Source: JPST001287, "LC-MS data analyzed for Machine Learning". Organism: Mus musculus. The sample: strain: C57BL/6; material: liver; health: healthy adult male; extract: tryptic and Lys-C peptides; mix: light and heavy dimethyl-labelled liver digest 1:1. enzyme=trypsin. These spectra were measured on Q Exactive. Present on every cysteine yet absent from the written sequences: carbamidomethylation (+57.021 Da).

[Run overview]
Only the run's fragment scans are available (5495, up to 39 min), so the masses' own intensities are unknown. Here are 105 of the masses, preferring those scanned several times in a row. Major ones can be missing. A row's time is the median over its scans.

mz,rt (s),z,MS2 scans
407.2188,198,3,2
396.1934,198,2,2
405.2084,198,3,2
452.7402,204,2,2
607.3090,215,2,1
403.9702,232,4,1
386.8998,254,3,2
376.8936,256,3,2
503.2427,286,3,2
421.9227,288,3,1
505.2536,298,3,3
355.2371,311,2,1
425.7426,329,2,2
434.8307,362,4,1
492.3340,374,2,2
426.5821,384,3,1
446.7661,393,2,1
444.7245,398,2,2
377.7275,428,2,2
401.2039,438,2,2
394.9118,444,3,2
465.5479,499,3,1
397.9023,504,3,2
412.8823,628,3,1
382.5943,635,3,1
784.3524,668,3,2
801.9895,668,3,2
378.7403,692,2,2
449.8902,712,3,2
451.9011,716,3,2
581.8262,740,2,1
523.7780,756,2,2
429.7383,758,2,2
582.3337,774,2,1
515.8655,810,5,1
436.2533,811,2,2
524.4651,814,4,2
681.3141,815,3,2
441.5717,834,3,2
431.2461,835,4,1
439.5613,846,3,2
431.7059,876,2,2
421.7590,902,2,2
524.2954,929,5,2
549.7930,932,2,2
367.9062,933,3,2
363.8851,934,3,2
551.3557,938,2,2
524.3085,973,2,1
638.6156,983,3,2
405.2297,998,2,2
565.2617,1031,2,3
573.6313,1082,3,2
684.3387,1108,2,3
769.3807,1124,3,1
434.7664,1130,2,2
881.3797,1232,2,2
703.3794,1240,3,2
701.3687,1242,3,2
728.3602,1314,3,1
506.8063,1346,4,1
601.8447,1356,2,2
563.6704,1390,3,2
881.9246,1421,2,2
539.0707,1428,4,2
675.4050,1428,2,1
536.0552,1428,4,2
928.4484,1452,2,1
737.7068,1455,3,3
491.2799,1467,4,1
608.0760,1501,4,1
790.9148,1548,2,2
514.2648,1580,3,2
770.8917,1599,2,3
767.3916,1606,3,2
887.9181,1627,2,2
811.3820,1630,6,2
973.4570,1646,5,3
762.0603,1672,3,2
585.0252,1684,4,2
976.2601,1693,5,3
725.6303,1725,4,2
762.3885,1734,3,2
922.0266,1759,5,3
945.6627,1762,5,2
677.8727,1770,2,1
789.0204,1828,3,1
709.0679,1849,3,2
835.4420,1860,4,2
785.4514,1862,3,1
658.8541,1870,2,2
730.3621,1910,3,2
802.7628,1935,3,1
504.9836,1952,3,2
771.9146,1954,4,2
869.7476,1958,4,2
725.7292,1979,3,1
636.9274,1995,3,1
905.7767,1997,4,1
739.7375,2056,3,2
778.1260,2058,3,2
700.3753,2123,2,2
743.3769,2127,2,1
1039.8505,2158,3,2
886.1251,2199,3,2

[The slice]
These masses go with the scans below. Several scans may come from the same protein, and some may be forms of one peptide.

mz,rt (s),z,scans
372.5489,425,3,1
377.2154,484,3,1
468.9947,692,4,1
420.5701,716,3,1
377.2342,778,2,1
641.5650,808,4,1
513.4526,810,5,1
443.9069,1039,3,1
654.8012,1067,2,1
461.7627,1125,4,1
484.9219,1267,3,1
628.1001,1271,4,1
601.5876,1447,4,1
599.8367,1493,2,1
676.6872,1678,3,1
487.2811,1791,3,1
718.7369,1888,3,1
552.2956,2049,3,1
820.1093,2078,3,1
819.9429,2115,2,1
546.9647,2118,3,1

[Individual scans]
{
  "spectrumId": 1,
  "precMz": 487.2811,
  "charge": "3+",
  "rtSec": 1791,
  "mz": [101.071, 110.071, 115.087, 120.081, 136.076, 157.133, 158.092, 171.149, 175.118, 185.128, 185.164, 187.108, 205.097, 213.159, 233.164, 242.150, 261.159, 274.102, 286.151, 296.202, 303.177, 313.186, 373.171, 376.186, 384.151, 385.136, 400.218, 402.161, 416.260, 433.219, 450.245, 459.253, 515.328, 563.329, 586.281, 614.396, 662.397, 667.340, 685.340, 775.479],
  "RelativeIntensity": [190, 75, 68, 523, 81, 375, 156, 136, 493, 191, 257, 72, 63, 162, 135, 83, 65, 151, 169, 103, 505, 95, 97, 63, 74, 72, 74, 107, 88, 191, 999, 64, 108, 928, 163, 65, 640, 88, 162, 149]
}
Candidate peptides:
#1 ALQSADVIVLFGAR (99%)
Source protein: 2-hydroxyacyl-CoA lyase 1 (Hacl1, Q9QXE0)
Labelled peaks: y1 (175.118) | y3 (303.177) | y4 (450.245) | y5 (563.329) | y6 (662.397) | y7 (775.479) | b2 (185.128) | b3 (313.186) | b4 (400.218) | b6 (586.281) | y1-NH3 (158.092) | y3-NH3 (286.151) | y4-NH3 (433.219) | b7-H2O (667.340) | a2 (157.133) | internal VI-CO (185.164) | internal FG (205.097) | internal VI (213.159) | internal LF-CO (233.164) | internal LQ (242.150) | internal LF (261.159) | internal SAD (274.102) | internal SADV (373.171) | internal QSAD (402.161) | imm Q (101.071) | imm F (120.081)

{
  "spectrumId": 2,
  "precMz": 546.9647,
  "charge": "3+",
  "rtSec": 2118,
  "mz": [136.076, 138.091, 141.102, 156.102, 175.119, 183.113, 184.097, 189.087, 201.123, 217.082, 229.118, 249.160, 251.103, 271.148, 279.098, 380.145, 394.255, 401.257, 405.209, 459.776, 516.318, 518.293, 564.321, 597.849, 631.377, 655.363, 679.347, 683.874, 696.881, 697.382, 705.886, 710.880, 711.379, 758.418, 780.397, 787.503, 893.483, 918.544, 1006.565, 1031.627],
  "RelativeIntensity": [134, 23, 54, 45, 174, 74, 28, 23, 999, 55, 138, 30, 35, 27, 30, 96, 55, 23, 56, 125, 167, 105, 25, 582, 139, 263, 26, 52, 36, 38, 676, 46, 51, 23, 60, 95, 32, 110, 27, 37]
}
Candidate peptides:
#1 DLTDYLMK(+28.03)ILTER (90%)
Source protein: Actin, cytoplasmic 2 (Actg1, P63260) (or a close relative)
Labelled peaks: y1 (175.119) | y3 (405.209) | y4 (518.293) | y5 (631.377) | y6 (787.503) | y6++ (394.255) | y7 (918.544) | y7++ (459.776) | y8 (1031.627) | y8++ (516.318) | y9++ (597.849) | y10++ (655.363) | y11++ (705.886) | b2 (229.118) | y11-H2O++ (696.881) | a2 (201.123) | internal TD-CO (189.087) | internal TD (217.082) | internal DY-CO (251.103) | internal DY (279.098) | internal TDY (380.145) | internal LMK(+28.03) (401.257) | internal YLMK(+28.03) (564.321) | imm Y (136.076) | y11-H2O++ isotope (697.382)

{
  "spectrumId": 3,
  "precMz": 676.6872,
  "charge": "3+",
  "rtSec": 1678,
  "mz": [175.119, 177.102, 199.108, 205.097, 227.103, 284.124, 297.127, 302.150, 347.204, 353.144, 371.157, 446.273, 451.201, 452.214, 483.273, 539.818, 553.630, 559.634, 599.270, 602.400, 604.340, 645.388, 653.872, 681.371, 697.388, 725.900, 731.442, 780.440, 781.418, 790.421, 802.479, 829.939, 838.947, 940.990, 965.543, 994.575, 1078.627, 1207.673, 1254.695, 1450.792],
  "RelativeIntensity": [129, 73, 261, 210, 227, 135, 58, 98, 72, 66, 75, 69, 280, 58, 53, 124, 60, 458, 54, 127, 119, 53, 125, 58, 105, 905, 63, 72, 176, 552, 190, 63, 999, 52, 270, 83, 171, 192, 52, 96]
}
Candidate peptides:
#1 FGFPEGSVELYAEK(+28.03)VATR (90%)
Source protein: Small ribosomal subunit protein uS3 (Rps3, P62908)
Labelled peaks: y1 (175.119) | y3 (347.204) | y4 (446.273) | y5 (602.400) | y6 (731.442) | y7 (802.479) | y8 (965.543) | y8++ (483.273) | y9 (1078.627) | y9++ (539.818) | y10 (1207.673) | y10++ (604.340) | y11++ (653.872) | y12++ (697.388) | y13 (1450.792) | y13++ (725.900) | y14++ (790.421) | y15++ (838.947) | y15+++ (559.634) | y17++ (940.990) | b2 (205.097) | y14-H2O++ (781.418) | y15-H2O++ (829.939) | a2 (177.102) | internal PE-CO (199.108) | internal PE (227.103) | internal PEG (284.124) | internal GFP (302.150) | internal PEGS (371.157) | internal PEGSVE (599.270)

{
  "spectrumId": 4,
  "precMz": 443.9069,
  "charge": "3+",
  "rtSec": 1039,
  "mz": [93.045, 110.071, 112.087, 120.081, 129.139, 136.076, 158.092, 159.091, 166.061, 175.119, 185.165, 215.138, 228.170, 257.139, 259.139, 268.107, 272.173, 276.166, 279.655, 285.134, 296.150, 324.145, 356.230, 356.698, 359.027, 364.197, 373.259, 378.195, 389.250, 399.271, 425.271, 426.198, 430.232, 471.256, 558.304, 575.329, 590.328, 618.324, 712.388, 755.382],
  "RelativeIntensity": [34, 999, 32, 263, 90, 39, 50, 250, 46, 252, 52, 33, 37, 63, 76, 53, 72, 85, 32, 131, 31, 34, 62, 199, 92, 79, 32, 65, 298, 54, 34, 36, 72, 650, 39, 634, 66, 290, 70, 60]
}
Candidate peptides:
#1 (+28.03)-KAQDFHWLTR (55%)
#2 K(+28.03)AQDFHWLTR (35%)
Source protein: 2-hydroxyacyl-CoA lyase 1 (Hacl1, Q9QXE0)
Labelled peaks under the best match: y1 (175.119) | y2 (276.166) | y3 (389.250) | y4 (575.329) | y5 (712.388) | y5++ (356.698) | y6++ (430.232) | b2 (228.170) | b3 (356.230) | b4 (471.256) | b5 (618.324) | b6 (755.382) | b6++ (378.195) | y1-NH3 (158.092) | y2-NH3 (259.139) | y4-NH3 (558.304) | y4-NH3++ (279.655) | a1 (129.139) | a5 (590.328) | internal LT (215.138) | internal FH-CO (257.139) | internal FH (285.134) | internal HW-CO (296.150) | internal HW (324.145) | imm H (110.071) | imm R-NH3 (112.087) | imm F (120.081) | imm W (159.091)

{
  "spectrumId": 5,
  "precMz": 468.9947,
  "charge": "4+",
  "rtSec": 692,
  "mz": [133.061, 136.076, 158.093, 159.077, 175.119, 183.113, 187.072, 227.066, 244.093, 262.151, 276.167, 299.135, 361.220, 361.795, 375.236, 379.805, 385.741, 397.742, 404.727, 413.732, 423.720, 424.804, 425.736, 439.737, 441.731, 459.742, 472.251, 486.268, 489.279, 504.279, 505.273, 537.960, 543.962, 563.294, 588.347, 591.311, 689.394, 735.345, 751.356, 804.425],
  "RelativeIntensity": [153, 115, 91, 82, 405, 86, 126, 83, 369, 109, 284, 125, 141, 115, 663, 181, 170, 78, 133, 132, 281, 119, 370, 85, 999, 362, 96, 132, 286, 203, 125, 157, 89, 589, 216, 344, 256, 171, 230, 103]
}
Candidate peptides:
#1 DQVK(+28.03)QQYEHTVQVSR (80%)
Source protein: SEC14-like protein 2 (Sec14l2, Q99J08), if the peptide is right
Labelled peaks: y1 (175.119) | y2 (262.151) | y3 (361.220) | y4 (489.279) | y5 (588.347) | y6 (689.394) | y7++ (413.732) | y13+++ (543.962) | b2 (244.093) | b7++ (459.742) | y1-NH3 (158.093) | y4-NH3 (472.251) | y7-H2O++ (404.727) | b2-NH3 (227.066) | imm Y (136.076)

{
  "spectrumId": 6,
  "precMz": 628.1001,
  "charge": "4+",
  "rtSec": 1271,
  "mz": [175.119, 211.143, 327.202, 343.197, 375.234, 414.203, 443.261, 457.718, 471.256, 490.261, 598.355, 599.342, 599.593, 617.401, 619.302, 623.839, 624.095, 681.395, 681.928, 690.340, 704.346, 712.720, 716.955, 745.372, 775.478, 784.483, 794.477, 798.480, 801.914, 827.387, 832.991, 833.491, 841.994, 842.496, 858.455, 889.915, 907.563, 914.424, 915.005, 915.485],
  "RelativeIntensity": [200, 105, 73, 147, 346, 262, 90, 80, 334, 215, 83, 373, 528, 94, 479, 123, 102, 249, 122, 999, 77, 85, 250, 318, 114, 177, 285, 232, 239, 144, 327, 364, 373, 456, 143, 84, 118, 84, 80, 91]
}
Candidate peptides:
#1 DAK(+28.03)QPLLIIGK(+28.03)GAAYSHAEDSIR (85%)
Source protein: 2-hydroxyacyl-CoA lyase 1 (Hacl1, Q9QXE0)
Labelled peaks: y1 (175.119) | y3 (375.234) | y4 (490.261) | y5 (619.302) | y6 (690.340) | y7++ (414.203) | y8 (914.424) | y8++ (457.718) | y14++ (745.372) | y15++ (801.914) | y16++ (858.455) | y17++ (915.005) | y22++++ (599.342) | b3 (343.197) | b4 (471.256) | b6 (681.395) | b7 (794.477) | b8 (907.563) | b11++ (617.401) | b15++ (798.480) | b16++ (841.994) | b16-H2O++ (832.991) | a4 (443.261) | prec-NH3++++ (623.839) | internal PL (211.143) | y22++++ isotope (599.593) | prec-NH3++++ isotope (624.095) | b16-H2O++ isotope (833.491) | b16++ isotope (842.496)

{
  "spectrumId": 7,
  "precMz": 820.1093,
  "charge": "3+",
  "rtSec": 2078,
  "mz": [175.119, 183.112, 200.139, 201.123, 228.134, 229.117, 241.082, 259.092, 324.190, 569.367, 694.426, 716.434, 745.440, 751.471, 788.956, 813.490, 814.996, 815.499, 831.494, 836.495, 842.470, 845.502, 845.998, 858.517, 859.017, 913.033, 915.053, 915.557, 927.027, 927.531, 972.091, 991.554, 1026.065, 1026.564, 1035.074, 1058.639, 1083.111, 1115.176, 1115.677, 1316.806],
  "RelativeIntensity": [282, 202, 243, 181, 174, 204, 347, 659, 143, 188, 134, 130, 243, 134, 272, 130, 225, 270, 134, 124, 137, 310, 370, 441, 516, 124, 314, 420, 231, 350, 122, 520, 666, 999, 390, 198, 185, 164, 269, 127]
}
Candidate peptides:
#1 VELAK(+28.03)FFQTQIK(+28.03)SLYESIEE (40%)
Source protein: Long-chain-fatty-acid--CoA ligase 5 (Acsl5, Q8JZR0), if the peptide is right
Labelled peaks: b2 (229.117) | b5 (569.367) | b6 (716.434) | b8 (991.554) | b12++ (745.440) | b13++ (788.956) | b14++ (845.502) | b15++ (927.027) | b17++ (1035.074) | y2-H2O (259.092) | b3-H2O (324.190) | b14-H2O++ (836.495) | b17-H2O++ (1026.065) | b17-NH3++ (1026.564) | b18-NH3++ (1083.111) | a2 (201.123) | b14++ isotope (845.998) | b15++ isotope (927.531)

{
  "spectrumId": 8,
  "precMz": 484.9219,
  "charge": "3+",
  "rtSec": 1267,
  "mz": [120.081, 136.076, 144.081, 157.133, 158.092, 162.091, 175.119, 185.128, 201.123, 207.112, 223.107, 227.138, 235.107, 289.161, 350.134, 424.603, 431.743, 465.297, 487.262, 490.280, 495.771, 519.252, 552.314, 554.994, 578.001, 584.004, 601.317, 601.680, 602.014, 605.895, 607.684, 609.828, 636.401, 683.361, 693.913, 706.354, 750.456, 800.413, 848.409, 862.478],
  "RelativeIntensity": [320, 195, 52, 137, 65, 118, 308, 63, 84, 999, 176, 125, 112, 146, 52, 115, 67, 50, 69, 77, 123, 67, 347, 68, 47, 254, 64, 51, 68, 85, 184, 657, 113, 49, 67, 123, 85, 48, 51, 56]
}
Candidate peptides:
#1 SFDLQK(+28.03)SEAMLR (90%)
Source protein: SEC14-like protein 2 (Sec14l2, Q99J08)
Labelled peaks: y1 (175.119) | y4 (490.280) | y6 (706.354) | y7 (862.478) | y7++ (431.743) | y8++ (495.771) | y9++ (552.314) | y10++ (609.828) | y11++ (683.361) | b2 (235.107) | b3 (350.134) | y1-NH3 (158.092) | y5-H2O (601.317) | y8-NH3++ (487.262) | a2 (207.112) | imm F (120.081)

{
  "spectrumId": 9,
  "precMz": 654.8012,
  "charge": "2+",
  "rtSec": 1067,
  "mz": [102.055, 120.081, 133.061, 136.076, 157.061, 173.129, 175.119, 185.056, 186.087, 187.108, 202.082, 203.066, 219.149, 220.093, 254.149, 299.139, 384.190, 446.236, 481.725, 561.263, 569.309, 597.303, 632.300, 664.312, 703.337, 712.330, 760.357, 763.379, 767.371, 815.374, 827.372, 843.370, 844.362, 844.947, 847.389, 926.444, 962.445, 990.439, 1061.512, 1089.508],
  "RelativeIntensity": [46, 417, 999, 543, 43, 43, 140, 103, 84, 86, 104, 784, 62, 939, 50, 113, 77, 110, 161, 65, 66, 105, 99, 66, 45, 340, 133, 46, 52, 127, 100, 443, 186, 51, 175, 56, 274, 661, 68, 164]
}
Candidate peptides:
#1 YYNK(+28.03)DMFVSN (85%)
Source protein: 11-beta-hydroxysteroid dehydrogenase 1 (Hsd11b1, P50172)
Labelled peaks: y1 (133.061) | y2 (220.093) | b4 (597.303) | b5 (712.330) | b6 (843.370) | b7 (990.439) | b8 (1089.508) | y2-H2O (202.082) | y2-NH3 (203.066) | a2 (299.139) | a4 (569.309) | a6 (815.374) | a7 (962.445) | a8 (1061.512) | internal VS (187.108) | imm F (120.081) | imm Y (136.076)

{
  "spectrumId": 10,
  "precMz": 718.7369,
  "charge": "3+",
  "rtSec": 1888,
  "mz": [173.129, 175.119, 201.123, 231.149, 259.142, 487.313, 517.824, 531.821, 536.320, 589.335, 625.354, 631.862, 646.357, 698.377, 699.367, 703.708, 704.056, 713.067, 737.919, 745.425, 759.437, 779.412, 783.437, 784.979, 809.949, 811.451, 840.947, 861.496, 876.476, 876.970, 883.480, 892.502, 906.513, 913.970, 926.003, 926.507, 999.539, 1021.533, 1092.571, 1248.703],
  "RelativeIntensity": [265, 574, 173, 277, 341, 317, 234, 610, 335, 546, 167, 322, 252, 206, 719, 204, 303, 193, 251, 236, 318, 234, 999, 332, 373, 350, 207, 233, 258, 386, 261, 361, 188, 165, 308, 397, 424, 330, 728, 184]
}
Candidate peptides:
#1 K(+28.03)FVADGIFK(+28.03)AELNEFLTR (65%)
#2 (+28.03)-KFVADGIFK(+28.03)AELNEFLTR (20%)
Source protein: Small ribosomal subunit protein uS3 (Rps3, P62908)
Labelled peaks under the best match: y1 (175.119) | y4 (536.320) | y6 (779.412) | y8 (1021.533) | y9 (1092.571) | y10 (1248.703) | y13++ (783.437) | y14++ (840.947) | y15++ (876.476) | y16++ (926.003) | y17++ (999.539) | b5 (589.335) | b6 (646.357) | b7 (759.437) | b8 (906.513) | b9++ (531.821) | b11++ (631.862) | b13++ (745.425) | b14++ (809.949) | b15++ (883.480) | y2-NH3 (259.142) | prec-NH3+++ (713.067) | y15++ isotope (876.970) | y16++ isotope (926.507)

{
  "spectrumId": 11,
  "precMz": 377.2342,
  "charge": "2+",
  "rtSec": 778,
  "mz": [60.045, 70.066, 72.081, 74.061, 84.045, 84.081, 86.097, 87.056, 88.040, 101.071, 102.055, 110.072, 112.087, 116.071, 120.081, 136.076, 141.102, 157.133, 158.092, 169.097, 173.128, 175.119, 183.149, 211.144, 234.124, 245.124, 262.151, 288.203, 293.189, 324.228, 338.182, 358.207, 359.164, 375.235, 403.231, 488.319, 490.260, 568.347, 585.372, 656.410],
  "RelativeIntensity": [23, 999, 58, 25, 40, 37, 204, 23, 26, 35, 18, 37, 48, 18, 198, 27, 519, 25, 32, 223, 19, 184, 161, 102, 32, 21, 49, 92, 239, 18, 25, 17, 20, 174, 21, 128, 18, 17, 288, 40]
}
Candidate peptides:
#1 PAPLLSR (99%)
Source protein: Alpha-methylacyl-CoA racemase (Amacr, O09174) (or a close relative)
Labelled peaks: y1 (175.119) | y2 (262.151) | y3 (375.235) | y4 (488.319) | y5 (585.372) | y5++ (293.189) | y6 (656.410) | b2 (169.097) | y1-NH3 (158.092) | y2-NH3 (245.124) | y3-NH3 (358.207) | y5-NH3 (568.347) | a2 (141.102) | internal PL-CO (183.149) | internal PL (211.144) | internal PLL (324.228) | imm S (60.045) | imm P (70.066) | imm L/I (86.097) | imm R-NH3 (112.087)

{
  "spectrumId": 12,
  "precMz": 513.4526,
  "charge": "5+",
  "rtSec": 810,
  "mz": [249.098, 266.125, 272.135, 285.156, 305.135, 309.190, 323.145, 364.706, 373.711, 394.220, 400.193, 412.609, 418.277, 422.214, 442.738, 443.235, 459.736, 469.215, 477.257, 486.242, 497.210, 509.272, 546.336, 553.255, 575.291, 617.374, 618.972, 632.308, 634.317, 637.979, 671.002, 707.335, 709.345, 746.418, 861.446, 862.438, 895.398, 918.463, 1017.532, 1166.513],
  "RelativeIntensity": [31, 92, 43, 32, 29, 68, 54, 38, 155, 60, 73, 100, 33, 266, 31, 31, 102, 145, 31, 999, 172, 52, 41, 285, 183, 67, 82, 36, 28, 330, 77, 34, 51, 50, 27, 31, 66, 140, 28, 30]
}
Candidate peptides:
#1 HQGVMVGMGQK(+28.03)DSYVGDEAQSK(+28.03)R (85%)
Source protein: Actin, cytoplasmic 2 (Actg1, P63260) (or a close relative)
Labelled peaks: y3 (418.277) | y4 (546.336) | y5 (617.374) | y5++ (309.190) | y6 (746.418) | y6++ (373.711) | y7 (861.446) | y8 (918.463) | y8++ (459.736) | y9 (1017.532) | y9++ (509.272) | y11++ (634.317) | y15++ (862.438) | y15+++ (575.291) | y16+++ (618.972) | y17+++ (637.979) | y18+++ (671.002) | b2 (266.125) | b3 (323.145) | b4 (422.214) | b5 (553.255) | b7 (709.345) | y6-H2O++ (364.706) | b2-NH3 (249.098) | b3-H2O (305.135) | a4 (394.220) | internal QGV (285.156)

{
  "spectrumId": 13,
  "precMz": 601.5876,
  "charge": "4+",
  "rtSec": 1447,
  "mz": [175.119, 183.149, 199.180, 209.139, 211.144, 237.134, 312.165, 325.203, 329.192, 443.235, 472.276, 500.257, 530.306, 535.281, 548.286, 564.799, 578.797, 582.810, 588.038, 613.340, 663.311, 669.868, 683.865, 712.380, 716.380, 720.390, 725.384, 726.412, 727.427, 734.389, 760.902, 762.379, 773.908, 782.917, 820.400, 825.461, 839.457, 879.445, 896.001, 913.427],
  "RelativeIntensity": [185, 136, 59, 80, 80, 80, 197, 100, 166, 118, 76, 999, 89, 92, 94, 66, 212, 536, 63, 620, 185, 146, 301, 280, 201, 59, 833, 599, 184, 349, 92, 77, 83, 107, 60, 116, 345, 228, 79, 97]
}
Candidate peptides:
#1 K(+28.03)SEVYYDK(+28.03)SPLTPILLGNPGR (70%)
#2 (+28.03)-KSEVYYDK(+28.03)SPLTPILLGNPGR (15%)
Source protein: 11-beta-hydroxysteroid dehydrogenase 1 (Hsd11b1, P50172)
Labelled peaks under the best match: y1 (175.119) | y3 (329.192) | y4 (443.235) | y5 (500.257) | y6 (613.340) | b4 (472.276) | b7 (913.427) | b8++ (535.281) | b9++ (578.797) | b11++ (683.865) | b12++ (734.389) | b13++ (782.917) | b14++ (839.457) | b15++ (896.001) | y3-NH3 (312.165) | b12-H2O++ (725.384) | b13-H2O++ (773.908) | internal PL-CO (183.149) | internal PL (211.144)

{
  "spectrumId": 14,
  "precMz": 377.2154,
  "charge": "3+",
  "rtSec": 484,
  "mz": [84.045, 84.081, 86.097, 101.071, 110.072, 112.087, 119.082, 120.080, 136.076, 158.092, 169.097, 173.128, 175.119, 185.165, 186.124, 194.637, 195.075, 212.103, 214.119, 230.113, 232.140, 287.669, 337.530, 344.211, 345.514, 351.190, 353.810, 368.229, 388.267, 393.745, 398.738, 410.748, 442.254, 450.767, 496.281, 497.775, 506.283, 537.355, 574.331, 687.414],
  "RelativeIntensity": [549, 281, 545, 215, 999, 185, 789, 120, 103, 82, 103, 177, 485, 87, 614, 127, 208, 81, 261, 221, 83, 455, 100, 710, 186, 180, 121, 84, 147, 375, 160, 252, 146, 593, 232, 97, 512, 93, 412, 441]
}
Candidate peptides:
#1 TQNVLGEK(+28.03)GR (90%)
Source protein: Small ribosomal subunit protein uS3 (Rps3, P62908)
Labelled peaks: y1 (175.119) | y2 (232.140) | y3 (388.267) | y3++ (194.637) | y5 (574.331) | y5++ (287.669) | y6 (687.414) | y6++ (344.211) | y7++ (393.745) | y8++ (450.767) | b2 (230.113) | y1-NH3 (158.092) | y3-NH3++ (186.124) | y8-NH3++ (442.254) | y9-NH3++ (506.283) | b2-H2O (212.103) | internal NV (214.119) | imm E-H2O (84.045) | imm L/I (86.097) | imm Q (101.071) | imm R-NH3 (112.087)

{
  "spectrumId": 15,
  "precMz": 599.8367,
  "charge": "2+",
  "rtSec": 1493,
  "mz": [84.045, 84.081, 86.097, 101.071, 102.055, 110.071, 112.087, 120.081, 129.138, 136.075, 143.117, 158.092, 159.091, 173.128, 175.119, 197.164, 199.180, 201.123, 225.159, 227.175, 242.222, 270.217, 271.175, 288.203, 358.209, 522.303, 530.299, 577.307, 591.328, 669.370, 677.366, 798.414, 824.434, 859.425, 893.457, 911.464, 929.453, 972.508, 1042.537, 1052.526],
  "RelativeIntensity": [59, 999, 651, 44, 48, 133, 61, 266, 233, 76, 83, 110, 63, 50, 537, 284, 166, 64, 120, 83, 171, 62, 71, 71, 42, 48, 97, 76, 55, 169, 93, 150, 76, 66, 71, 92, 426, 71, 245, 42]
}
Candidate peptides:
#1 (+28.03)-KIMEFFSLR (85%)
#2 K(+28.03)IMEFFSLR (5%)
Source protein: 11-beta-hydroxysteroid dehydrogenase 1 (Hsd11b1, P50172)
Labelled peaks under the best match: y1 (175.119) | y2 (288.203) | y4 (522.303) | y5 (669.370) | y6 (798.414) | y7 (929.453) | y8 (1042.537) | b2 (270.217) | b4 (530.299) | b5 (677.366) | b6 (824.434) | b7 (911.464) | y1-NH3 (158.092) | y2-NH3 (271.175) | y3-NH3 (358.209) | b7-H2O (893.457) | a1 (129.138) | a2 (242.222) | internal SL-CO (173.128) | internal SL (201.123) | imm E-H2O (84.045) | imm K-NH3 (84.081) | imm L/I (86.097) | imm E (102.055) | imm R-NH3 (112.087) | imm F (120.081)

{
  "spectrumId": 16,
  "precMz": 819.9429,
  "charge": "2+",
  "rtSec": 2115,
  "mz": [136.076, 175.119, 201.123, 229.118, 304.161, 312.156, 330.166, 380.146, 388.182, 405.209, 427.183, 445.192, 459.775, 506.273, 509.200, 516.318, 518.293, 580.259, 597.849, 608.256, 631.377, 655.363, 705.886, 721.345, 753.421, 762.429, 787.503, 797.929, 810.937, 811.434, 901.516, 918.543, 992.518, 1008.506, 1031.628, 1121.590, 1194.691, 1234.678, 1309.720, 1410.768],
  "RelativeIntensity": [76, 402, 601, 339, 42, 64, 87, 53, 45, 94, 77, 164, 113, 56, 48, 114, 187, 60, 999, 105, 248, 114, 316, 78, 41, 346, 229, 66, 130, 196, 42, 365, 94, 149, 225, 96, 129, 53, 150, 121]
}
Same neutral mass as scan 2, in a different charge state and at about the same time. The peaks in common include that scan's y6, y7, y7++, y8, y8++, y9++, y10++ and y11++.
Candidate peptides:
#1 DLTDYLMK(+28.03)ILTER (90%)
Source protein: Actin, cytoplasmic 2 (Actg1, P63260) (or a close relative)
Labelled peaks: y1 (175.119) | y2 (304.161) | y3 (405.209) | y4 (518.293) | y5 (631.377) | y6 (787.503) | y7 (918.543) | y7++ (459.775) | y8 (1031.628) | y8++ (516.318) | y9 (1194.691) | y9++ (597.849) | y10 (1309.720) | y10++ (655.363) | y11 (1410.768) | y11++ (705.886) | y12++ (762.429) | b2 (229.118) | b3 (330.166) | b4 (445.192) | b5 (608.256) | b6 (721.345) | b8 (1008.506) | b9 (1121.590) | b10 (1234.678) | y3-NH3 (388.182) | y7-NH3 (901.516) | y12-H2O++ (753.421) | b3-H2O (312.156) | b4-H2O (427.183) | a2 (201.123) | a5 (580.259) | prec-H2O++ (810.937) | prec-NH3++ (811.434) | internal TDY (380.146) | imm Y (136.076)

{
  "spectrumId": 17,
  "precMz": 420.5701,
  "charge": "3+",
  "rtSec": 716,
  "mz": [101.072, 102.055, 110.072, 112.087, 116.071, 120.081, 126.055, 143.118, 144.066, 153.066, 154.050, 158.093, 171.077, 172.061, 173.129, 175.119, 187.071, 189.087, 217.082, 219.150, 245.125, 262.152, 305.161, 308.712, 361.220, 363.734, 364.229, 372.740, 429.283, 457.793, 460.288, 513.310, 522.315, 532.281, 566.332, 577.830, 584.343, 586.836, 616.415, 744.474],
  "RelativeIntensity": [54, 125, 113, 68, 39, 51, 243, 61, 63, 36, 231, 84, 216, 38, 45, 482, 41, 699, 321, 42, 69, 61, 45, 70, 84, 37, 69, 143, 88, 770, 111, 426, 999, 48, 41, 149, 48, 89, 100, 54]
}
Candidate peptides:
#1 SEEGLQK(+28.03)VVSR (90%)
Source protein: 11-beta-hydroxysteroid dehydrogenase 1 (Hsd11b1, P50172)
Labelled peaks: y1 (175.119) | y2 (262.152) | y3 (361.220) | y4 (460.288) | y5 (616.415) | y5++ (308.712) | y6 (744.474) | y6++ (372.740) | y7++ (429.283) | y8++ (457.793) | y9++ (522.315) | y10++ (586.836) | b2 (217.082) | y1-NH3 (158.093) | y2-NH3 (245.125) | y6-H2O++ (363.734) | y6-NH3++ (364.229) | y9-H2O++ (513.310) | y10-H2O++ (577.830) | a2 (189.087) | internal EG (187.071) | imm Q (101.072) | imm E (102.055) | imm R-NH3 (112.087)

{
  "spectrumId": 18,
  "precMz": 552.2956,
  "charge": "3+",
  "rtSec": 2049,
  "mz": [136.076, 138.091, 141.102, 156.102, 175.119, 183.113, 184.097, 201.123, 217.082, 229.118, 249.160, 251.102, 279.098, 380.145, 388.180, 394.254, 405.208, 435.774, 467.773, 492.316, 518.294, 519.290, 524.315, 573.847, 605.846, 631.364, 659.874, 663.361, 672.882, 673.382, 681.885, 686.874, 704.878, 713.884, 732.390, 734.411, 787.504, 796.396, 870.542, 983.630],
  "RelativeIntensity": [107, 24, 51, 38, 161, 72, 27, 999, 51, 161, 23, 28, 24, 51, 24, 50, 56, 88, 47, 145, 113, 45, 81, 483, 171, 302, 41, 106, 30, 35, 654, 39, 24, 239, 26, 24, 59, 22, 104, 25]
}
Against scan 2, this peptide measures about 15.99 Da heavier. The peaks in common include scan 2's b2, y1, y3, y4, y6 and y6++. Moved by the same mass, divided by the ion's charge: scan 2's y7++ to 467.773, y8++ to 524.315, y9++ to 605.846, y10++ to 663.361, y11++ to 713.884.
Candidate peptides:
#1 DLTDYLM(+15.99)K(+28.03)ILTER (90%)
Source protein: Actin, cytoplasmic 2 (Actg1, P63260) (or a close relative)
Labelled peaks: y1 (175.119) | y3 (405.208) | y4 (518.294) | y6 (787.504) | y6++ (394.254) | y7++ (467.773) | y8++ (524.315) | y9++ (605.846) | y10++ (663.361) | y11++ (713.884) | b2 (229.118) | y3-NH3 (388.180) | y7-CH4SO (870.542) | y7-CH4SO++ (435.774) | y8-CH4SO (983.630) | y8-CH4SO++ (492.316) | y9-CH4SO++ (573.847) | y10-CH4SO++ (631.364) | y11-CH4SO++ (681.885) | y11-H2O++ (704.878) | a2 (201.123) | internal TD (217.082) | internal DY-CO (251.102) | internal DY (279.098) | internal TDY (380.145) | imm Y (136.076)

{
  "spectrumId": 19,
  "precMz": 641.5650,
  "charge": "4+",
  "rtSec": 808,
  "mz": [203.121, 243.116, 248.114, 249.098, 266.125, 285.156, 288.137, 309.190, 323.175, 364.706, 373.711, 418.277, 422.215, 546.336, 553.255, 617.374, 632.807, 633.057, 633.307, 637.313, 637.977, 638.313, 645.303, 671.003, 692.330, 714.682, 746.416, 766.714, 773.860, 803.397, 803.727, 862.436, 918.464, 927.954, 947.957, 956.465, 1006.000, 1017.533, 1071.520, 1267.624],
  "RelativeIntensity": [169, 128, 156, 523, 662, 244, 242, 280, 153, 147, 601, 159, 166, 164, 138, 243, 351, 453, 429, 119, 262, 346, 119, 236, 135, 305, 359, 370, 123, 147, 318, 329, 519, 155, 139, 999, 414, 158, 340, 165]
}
The same neutral mass as scan 12, at another charge and at about the same time. Recurring here: scan 12's y5++, y6, y6++, y8, y9, y15++, y17+++ and y18+++.
Candidate peptides:
#1 HQGVMVGMGQK(+28.03)DSYVGDEAQSK(+28.03)R (85%)
Source protein: Actin, cytoplasmic 2 (Actg1, P63260) (or a close relative)
Labelled peaks: y3 (418.277) | y4 (546.336) | y5 (617.374) | y5++ (309.190) | y6 (746.416) | y6++ (373.711) | y8 (918.464) | y9 (1017.533) | y11 (1267.624) | y15++ (862.436) | y16++ (927.954) | y17++ (956.465) | y17+++ (637.977) | y18++ (1006.000) | y18+++ (671.003) | y19++ (1071.520) | y19+++ (714.682) | y21+++ (766.714) | b2 (266.125) | b4 (422.215) | b5 (553.255) | b13++ (692.330) | b14++ (773.860) | y6-H2O++ (364.706) | y17-NH3++ (947.957) | b2-H2O (248.114) | b2-NH3 (249.098) | prec-NH3++++ (637.313) | internal QGV (285.156) | internal GVM (288.137) | y17+++ isotope (638.313)

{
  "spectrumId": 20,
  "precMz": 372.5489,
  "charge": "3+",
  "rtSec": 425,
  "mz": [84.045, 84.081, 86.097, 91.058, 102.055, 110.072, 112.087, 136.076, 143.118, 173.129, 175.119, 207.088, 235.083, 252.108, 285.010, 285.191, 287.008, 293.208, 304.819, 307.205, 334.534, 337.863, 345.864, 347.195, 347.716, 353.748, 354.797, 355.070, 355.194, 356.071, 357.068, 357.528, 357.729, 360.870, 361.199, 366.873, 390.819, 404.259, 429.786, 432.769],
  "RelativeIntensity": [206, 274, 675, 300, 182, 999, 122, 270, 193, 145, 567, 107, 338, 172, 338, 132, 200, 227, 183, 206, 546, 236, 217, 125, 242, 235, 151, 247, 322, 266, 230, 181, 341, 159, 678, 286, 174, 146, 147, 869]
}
Candidate peptides:
#1 NHGLYVK(+28.03)TR (75%)
Source protein: Neutral alpha-glucosidase AB (Ganab, Q8BHN3), if the peptide is right
Labelled peaks: y1 (175.119) | y5++ (347.716) | y6++ (404.259) | y7++ (432.769) | y8+++ (334.534) | b2 (252.108) | b2-NH3 (235.083) | prec-NH3+++ (366.873) | imm L/I (86.097) | imm H (110.072) | imm R-NH3 (112.087) | imm Y (136.076)

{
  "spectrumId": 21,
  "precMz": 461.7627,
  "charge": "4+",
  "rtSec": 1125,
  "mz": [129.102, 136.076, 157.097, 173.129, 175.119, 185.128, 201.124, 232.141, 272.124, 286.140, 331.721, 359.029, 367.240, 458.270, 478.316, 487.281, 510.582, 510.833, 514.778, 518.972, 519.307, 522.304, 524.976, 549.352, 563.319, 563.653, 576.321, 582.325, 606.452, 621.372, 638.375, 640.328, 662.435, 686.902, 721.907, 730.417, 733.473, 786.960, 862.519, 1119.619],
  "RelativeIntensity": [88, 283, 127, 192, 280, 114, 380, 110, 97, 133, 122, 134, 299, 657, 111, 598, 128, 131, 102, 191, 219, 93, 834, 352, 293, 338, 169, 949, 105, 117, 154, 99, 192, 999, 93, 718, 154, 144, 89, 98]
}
Candidate peptides:
#1 VGDLSPK(+28.03)QEEALAK(+28.03)FR (90%)
Source protein: SEC14-like protein 2 (Sec14l2, Q99J08)
Labelled peaks: y1 (175.119) | y3 (478.316) | y4 (549.352) | y5 (662.435) | y5++ (331.721) | y6 (733.473) | y6++ (367.240) | y7 (862.519) | y9 (1119.619) | y10++ (638.375) | y11++ (686.902) | y11+++ (458.270) | y12++ (730.417) | y12+++ (487.281) | y13++ (786.960) | y13+++ (524.976) | y14+++ (563.319) | y15+++ (582.325) | b2 (157.097) | b3 (272.124) | y12-NH3++ (721.907) | a2 (129.102) | internal LS-CO (173.129) | internal AL (185.128) | internal LS (201.124) | internal GDL (286.140) | internal PK(+28.03)QEE (640.328) | y14+++ isotope (563.653)

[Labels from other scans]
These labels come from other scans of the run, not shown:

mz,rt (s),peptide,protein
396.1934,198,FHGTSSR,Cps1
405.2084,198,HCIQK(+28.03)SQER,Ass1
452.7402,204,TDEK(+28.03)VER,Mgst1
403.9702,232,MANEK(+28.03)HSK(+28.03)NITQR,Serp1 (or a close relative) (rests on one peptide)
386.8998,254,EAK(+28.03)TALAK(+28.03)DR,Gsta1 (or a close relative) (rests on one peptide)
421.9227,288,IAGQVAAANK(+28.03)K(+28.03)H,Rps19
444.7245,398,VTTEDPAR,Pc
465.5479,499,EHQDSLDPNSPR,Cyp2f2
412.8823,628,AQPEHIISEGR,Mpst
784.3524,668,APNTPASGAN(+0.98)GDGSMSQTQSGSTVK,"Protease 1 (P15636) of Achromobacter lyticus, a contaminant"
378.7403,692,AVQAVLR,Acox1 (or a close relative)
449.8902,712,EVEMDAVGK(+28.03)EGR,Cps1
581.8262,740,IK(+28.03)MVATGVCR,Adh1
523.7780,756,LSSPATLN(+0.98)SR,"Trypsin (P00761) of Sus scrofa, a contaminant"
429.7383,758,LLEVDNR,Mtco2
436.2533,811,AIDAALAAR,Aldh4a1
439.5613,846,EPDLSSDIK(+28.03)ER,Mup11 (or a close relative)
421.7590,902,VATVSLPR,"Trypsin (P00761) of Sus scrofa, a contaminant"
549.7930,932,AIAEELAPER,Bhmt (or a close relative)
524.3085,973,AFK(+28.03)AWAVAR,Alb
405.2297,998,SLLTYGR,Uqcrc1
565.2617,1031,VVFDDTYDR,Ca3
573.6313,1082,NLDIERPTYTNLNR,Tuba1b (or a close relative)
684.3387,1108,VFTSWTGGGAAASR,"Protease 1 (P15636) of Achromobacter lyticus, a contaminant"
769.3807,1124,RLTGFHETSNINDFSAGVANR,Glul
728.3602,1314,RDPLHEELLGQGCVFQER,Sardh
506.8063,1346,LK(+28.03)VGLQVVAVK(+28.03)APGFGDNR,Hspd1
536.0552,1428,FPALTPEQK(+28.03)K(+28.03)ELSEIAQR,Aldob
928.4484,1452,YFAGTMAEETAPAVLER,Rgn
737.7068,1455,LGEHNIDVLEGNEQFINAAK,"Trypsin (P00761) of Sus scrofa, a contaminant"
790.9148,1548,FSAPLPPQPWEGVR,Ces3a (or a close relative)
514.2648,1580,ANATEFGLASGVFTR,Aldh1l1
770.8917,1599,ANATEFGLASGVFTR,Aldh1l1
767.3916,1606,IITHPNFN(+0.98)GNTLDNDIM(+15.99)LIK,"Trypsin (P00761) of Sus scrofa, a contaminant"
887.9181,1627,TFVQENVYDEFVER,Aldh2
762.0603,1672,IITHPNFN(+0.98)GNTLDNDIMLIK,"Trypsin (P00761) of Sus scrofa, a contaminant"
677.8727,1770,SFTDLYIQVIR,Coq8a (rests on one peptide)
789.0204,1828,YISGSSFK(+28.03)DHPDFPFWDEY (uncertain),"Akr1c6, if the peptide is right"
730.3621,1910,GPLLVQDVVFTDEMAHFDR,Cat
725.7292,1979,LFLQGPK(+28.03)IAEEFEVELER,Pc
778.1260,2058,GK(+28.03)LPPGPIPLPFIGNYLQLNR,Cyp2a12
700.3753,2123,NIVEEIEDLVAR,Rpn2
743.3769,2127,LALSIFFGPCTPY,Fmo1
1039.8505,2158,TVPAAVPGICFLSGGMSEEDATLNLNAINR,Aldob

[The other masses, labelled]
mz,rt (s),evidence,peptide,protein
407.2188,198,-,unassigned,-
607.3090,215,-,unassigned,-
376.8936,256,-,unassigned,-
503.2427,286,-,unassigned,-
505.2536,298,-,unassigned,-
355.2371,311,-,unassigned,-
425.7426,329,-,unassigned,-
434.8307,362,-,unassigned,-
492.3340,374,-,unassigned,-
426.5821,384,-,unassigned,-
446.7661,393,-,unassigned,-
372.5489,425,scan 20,NHGLYVK(+28.03)TR (uncertain),"Ganab, if the peptide is right"
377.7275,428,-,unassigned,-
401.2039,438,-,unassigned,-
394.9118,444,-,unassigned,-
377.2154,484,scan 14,TQNVLGEK(+28.03)GR,Rps3
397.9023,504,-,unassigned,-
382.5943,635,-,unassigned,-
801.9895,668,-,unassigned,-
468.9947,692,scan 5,DQVK(+28.03)QQYEHTVQVSR (uncertain),"Sec14l2, if the peptide is right"
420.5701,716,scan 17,SEEGLQK(+28.03)VVSR,Hsd11b1
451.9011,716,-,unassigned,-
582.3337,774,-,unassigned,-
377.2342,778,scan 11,PAPLLSR,Amacr (or a close relative)
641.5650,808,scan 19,HQGVMVGMGQK(+28.03)DSYVGDEAQSK(+28.03)R,Actg1 (or a close relative)
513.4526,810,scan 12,HQGVMVGMGQK(+28.03)DSYVGDEAQSK(+28.03)R,Actg1 (or a close relative)
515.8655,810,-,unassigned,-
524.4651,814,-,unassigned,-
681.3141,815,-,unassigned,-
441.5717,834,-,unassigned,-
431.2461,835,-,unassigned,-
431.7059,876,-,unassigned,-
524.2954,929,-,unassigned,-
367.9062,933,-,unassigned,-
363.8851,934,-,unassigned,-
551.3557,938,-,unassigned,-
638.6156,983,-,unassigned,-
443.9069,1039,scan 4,(+28.03)-KAQDFHWLTR (site uncertain),Hacl1
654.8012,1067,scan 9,YYNK(+28.03)DMFVSN,Hsd11b1
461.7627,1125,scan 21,VGDLSPK(+28.03)QEEALAK(+28.03)FR,Sec14l2
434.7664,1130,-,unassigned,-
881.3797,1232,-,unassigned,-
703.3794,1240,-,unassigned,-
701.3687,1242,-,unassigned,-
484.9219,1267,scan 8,SFDLQK(+28.03)SEAMLR,Sec14l2
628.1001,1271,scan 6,DAK(+28.03)QPLLIIGK(+28.03)GAAYSHAEDSIR,Hacl1
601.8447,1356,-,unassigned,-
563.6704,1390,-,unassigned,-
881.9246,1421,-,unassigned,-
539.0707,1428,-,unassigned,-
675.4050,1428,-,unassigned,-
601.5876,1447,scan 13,K(+28.03)SEVYYDK(+28.03)SPLTPILLGNPGR (site uncertain),Hsd11b1
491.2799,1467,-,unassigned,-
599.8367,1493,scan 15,(+28.03)-KIMEFFSLR (site uncertain),Hsd11b1
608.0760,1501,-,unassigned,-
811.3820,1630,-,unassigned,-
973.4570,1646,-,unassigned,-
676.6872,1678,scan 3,FGFPEGSVELYAEK(+28.03)VATR,Rps3
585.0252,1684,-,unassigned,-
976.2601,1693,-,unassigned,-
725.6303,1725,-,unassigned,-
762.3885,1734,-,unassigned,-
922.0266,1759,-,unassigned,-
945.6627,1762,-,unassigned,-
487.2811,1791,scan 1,ALQSADVIVLFGAR,Hacl1
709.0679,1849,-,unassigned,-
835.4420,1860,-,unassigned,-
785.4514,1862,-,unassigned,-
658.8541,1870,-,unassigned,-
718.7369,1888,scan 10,K(+28.03)FVADGIFK(+28.03)AELNEFLTR (site uncertain),Rps3
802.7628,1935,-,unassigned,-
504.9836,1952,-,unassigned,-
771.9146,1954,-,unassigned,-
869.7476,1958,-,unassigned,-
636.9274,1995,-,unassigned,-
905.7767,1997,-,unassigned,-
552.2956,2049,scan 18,DLTDYLM(+15.99)K(+28.03)ILTER,Actg1 (or a close relative)
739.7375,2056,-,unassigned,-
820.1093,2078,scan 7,VELAK(+28.03)FFQTQIK(+28.03)SLYESIEE (only a guess),"Acsl5, if the peptide is right"
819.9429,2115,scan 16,DLTDYLMK(+28.03)ILTER,Actg1 (or a close relative)
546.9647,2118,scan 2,DLTDYLMK(+28.03)ILTER,Actg1 (or a close relative)
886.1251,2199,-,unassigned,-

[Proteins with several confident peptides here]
- Scans 1, 4 and 6: 3 peptides of 2-hydroxyacyl-CoA lyase 1 (Hacl1, Q9QXE0). These scans cover residues 215-237, 272-285 and 569-578 of its 581 residues.
- Scans 2, 12, 16, 18 and 19: 2 peptides of Actin, cytoplasmic 2 (Actg1, P63260). These scans cover residues 40-62 and 184-196 of its 375 residues. Each could also come from a close relative.
- Scans 3, 10 and 14: 3 peptides of Small ribosomal subunit protein uS3 (Rps3, P62908). These scans cover residues 10-27, 55-64 and 77-94 of its 243 residues.
- Scans 8 and 21: 2 peptides of SEC14-like protein 2 (Sec14l2, Q99J08). These scans cover residues 5-20 and 46-57 of its 403 residues. Scan 5 may belong here too.
- Scans 9, 13, 15 and 17: 4 peptides of 11-beta-hydroxysteroid dehydrogenase 1 (Hsd11b1, P50172). These scans cover residues 67-77 and 253-292 of its 292 residues.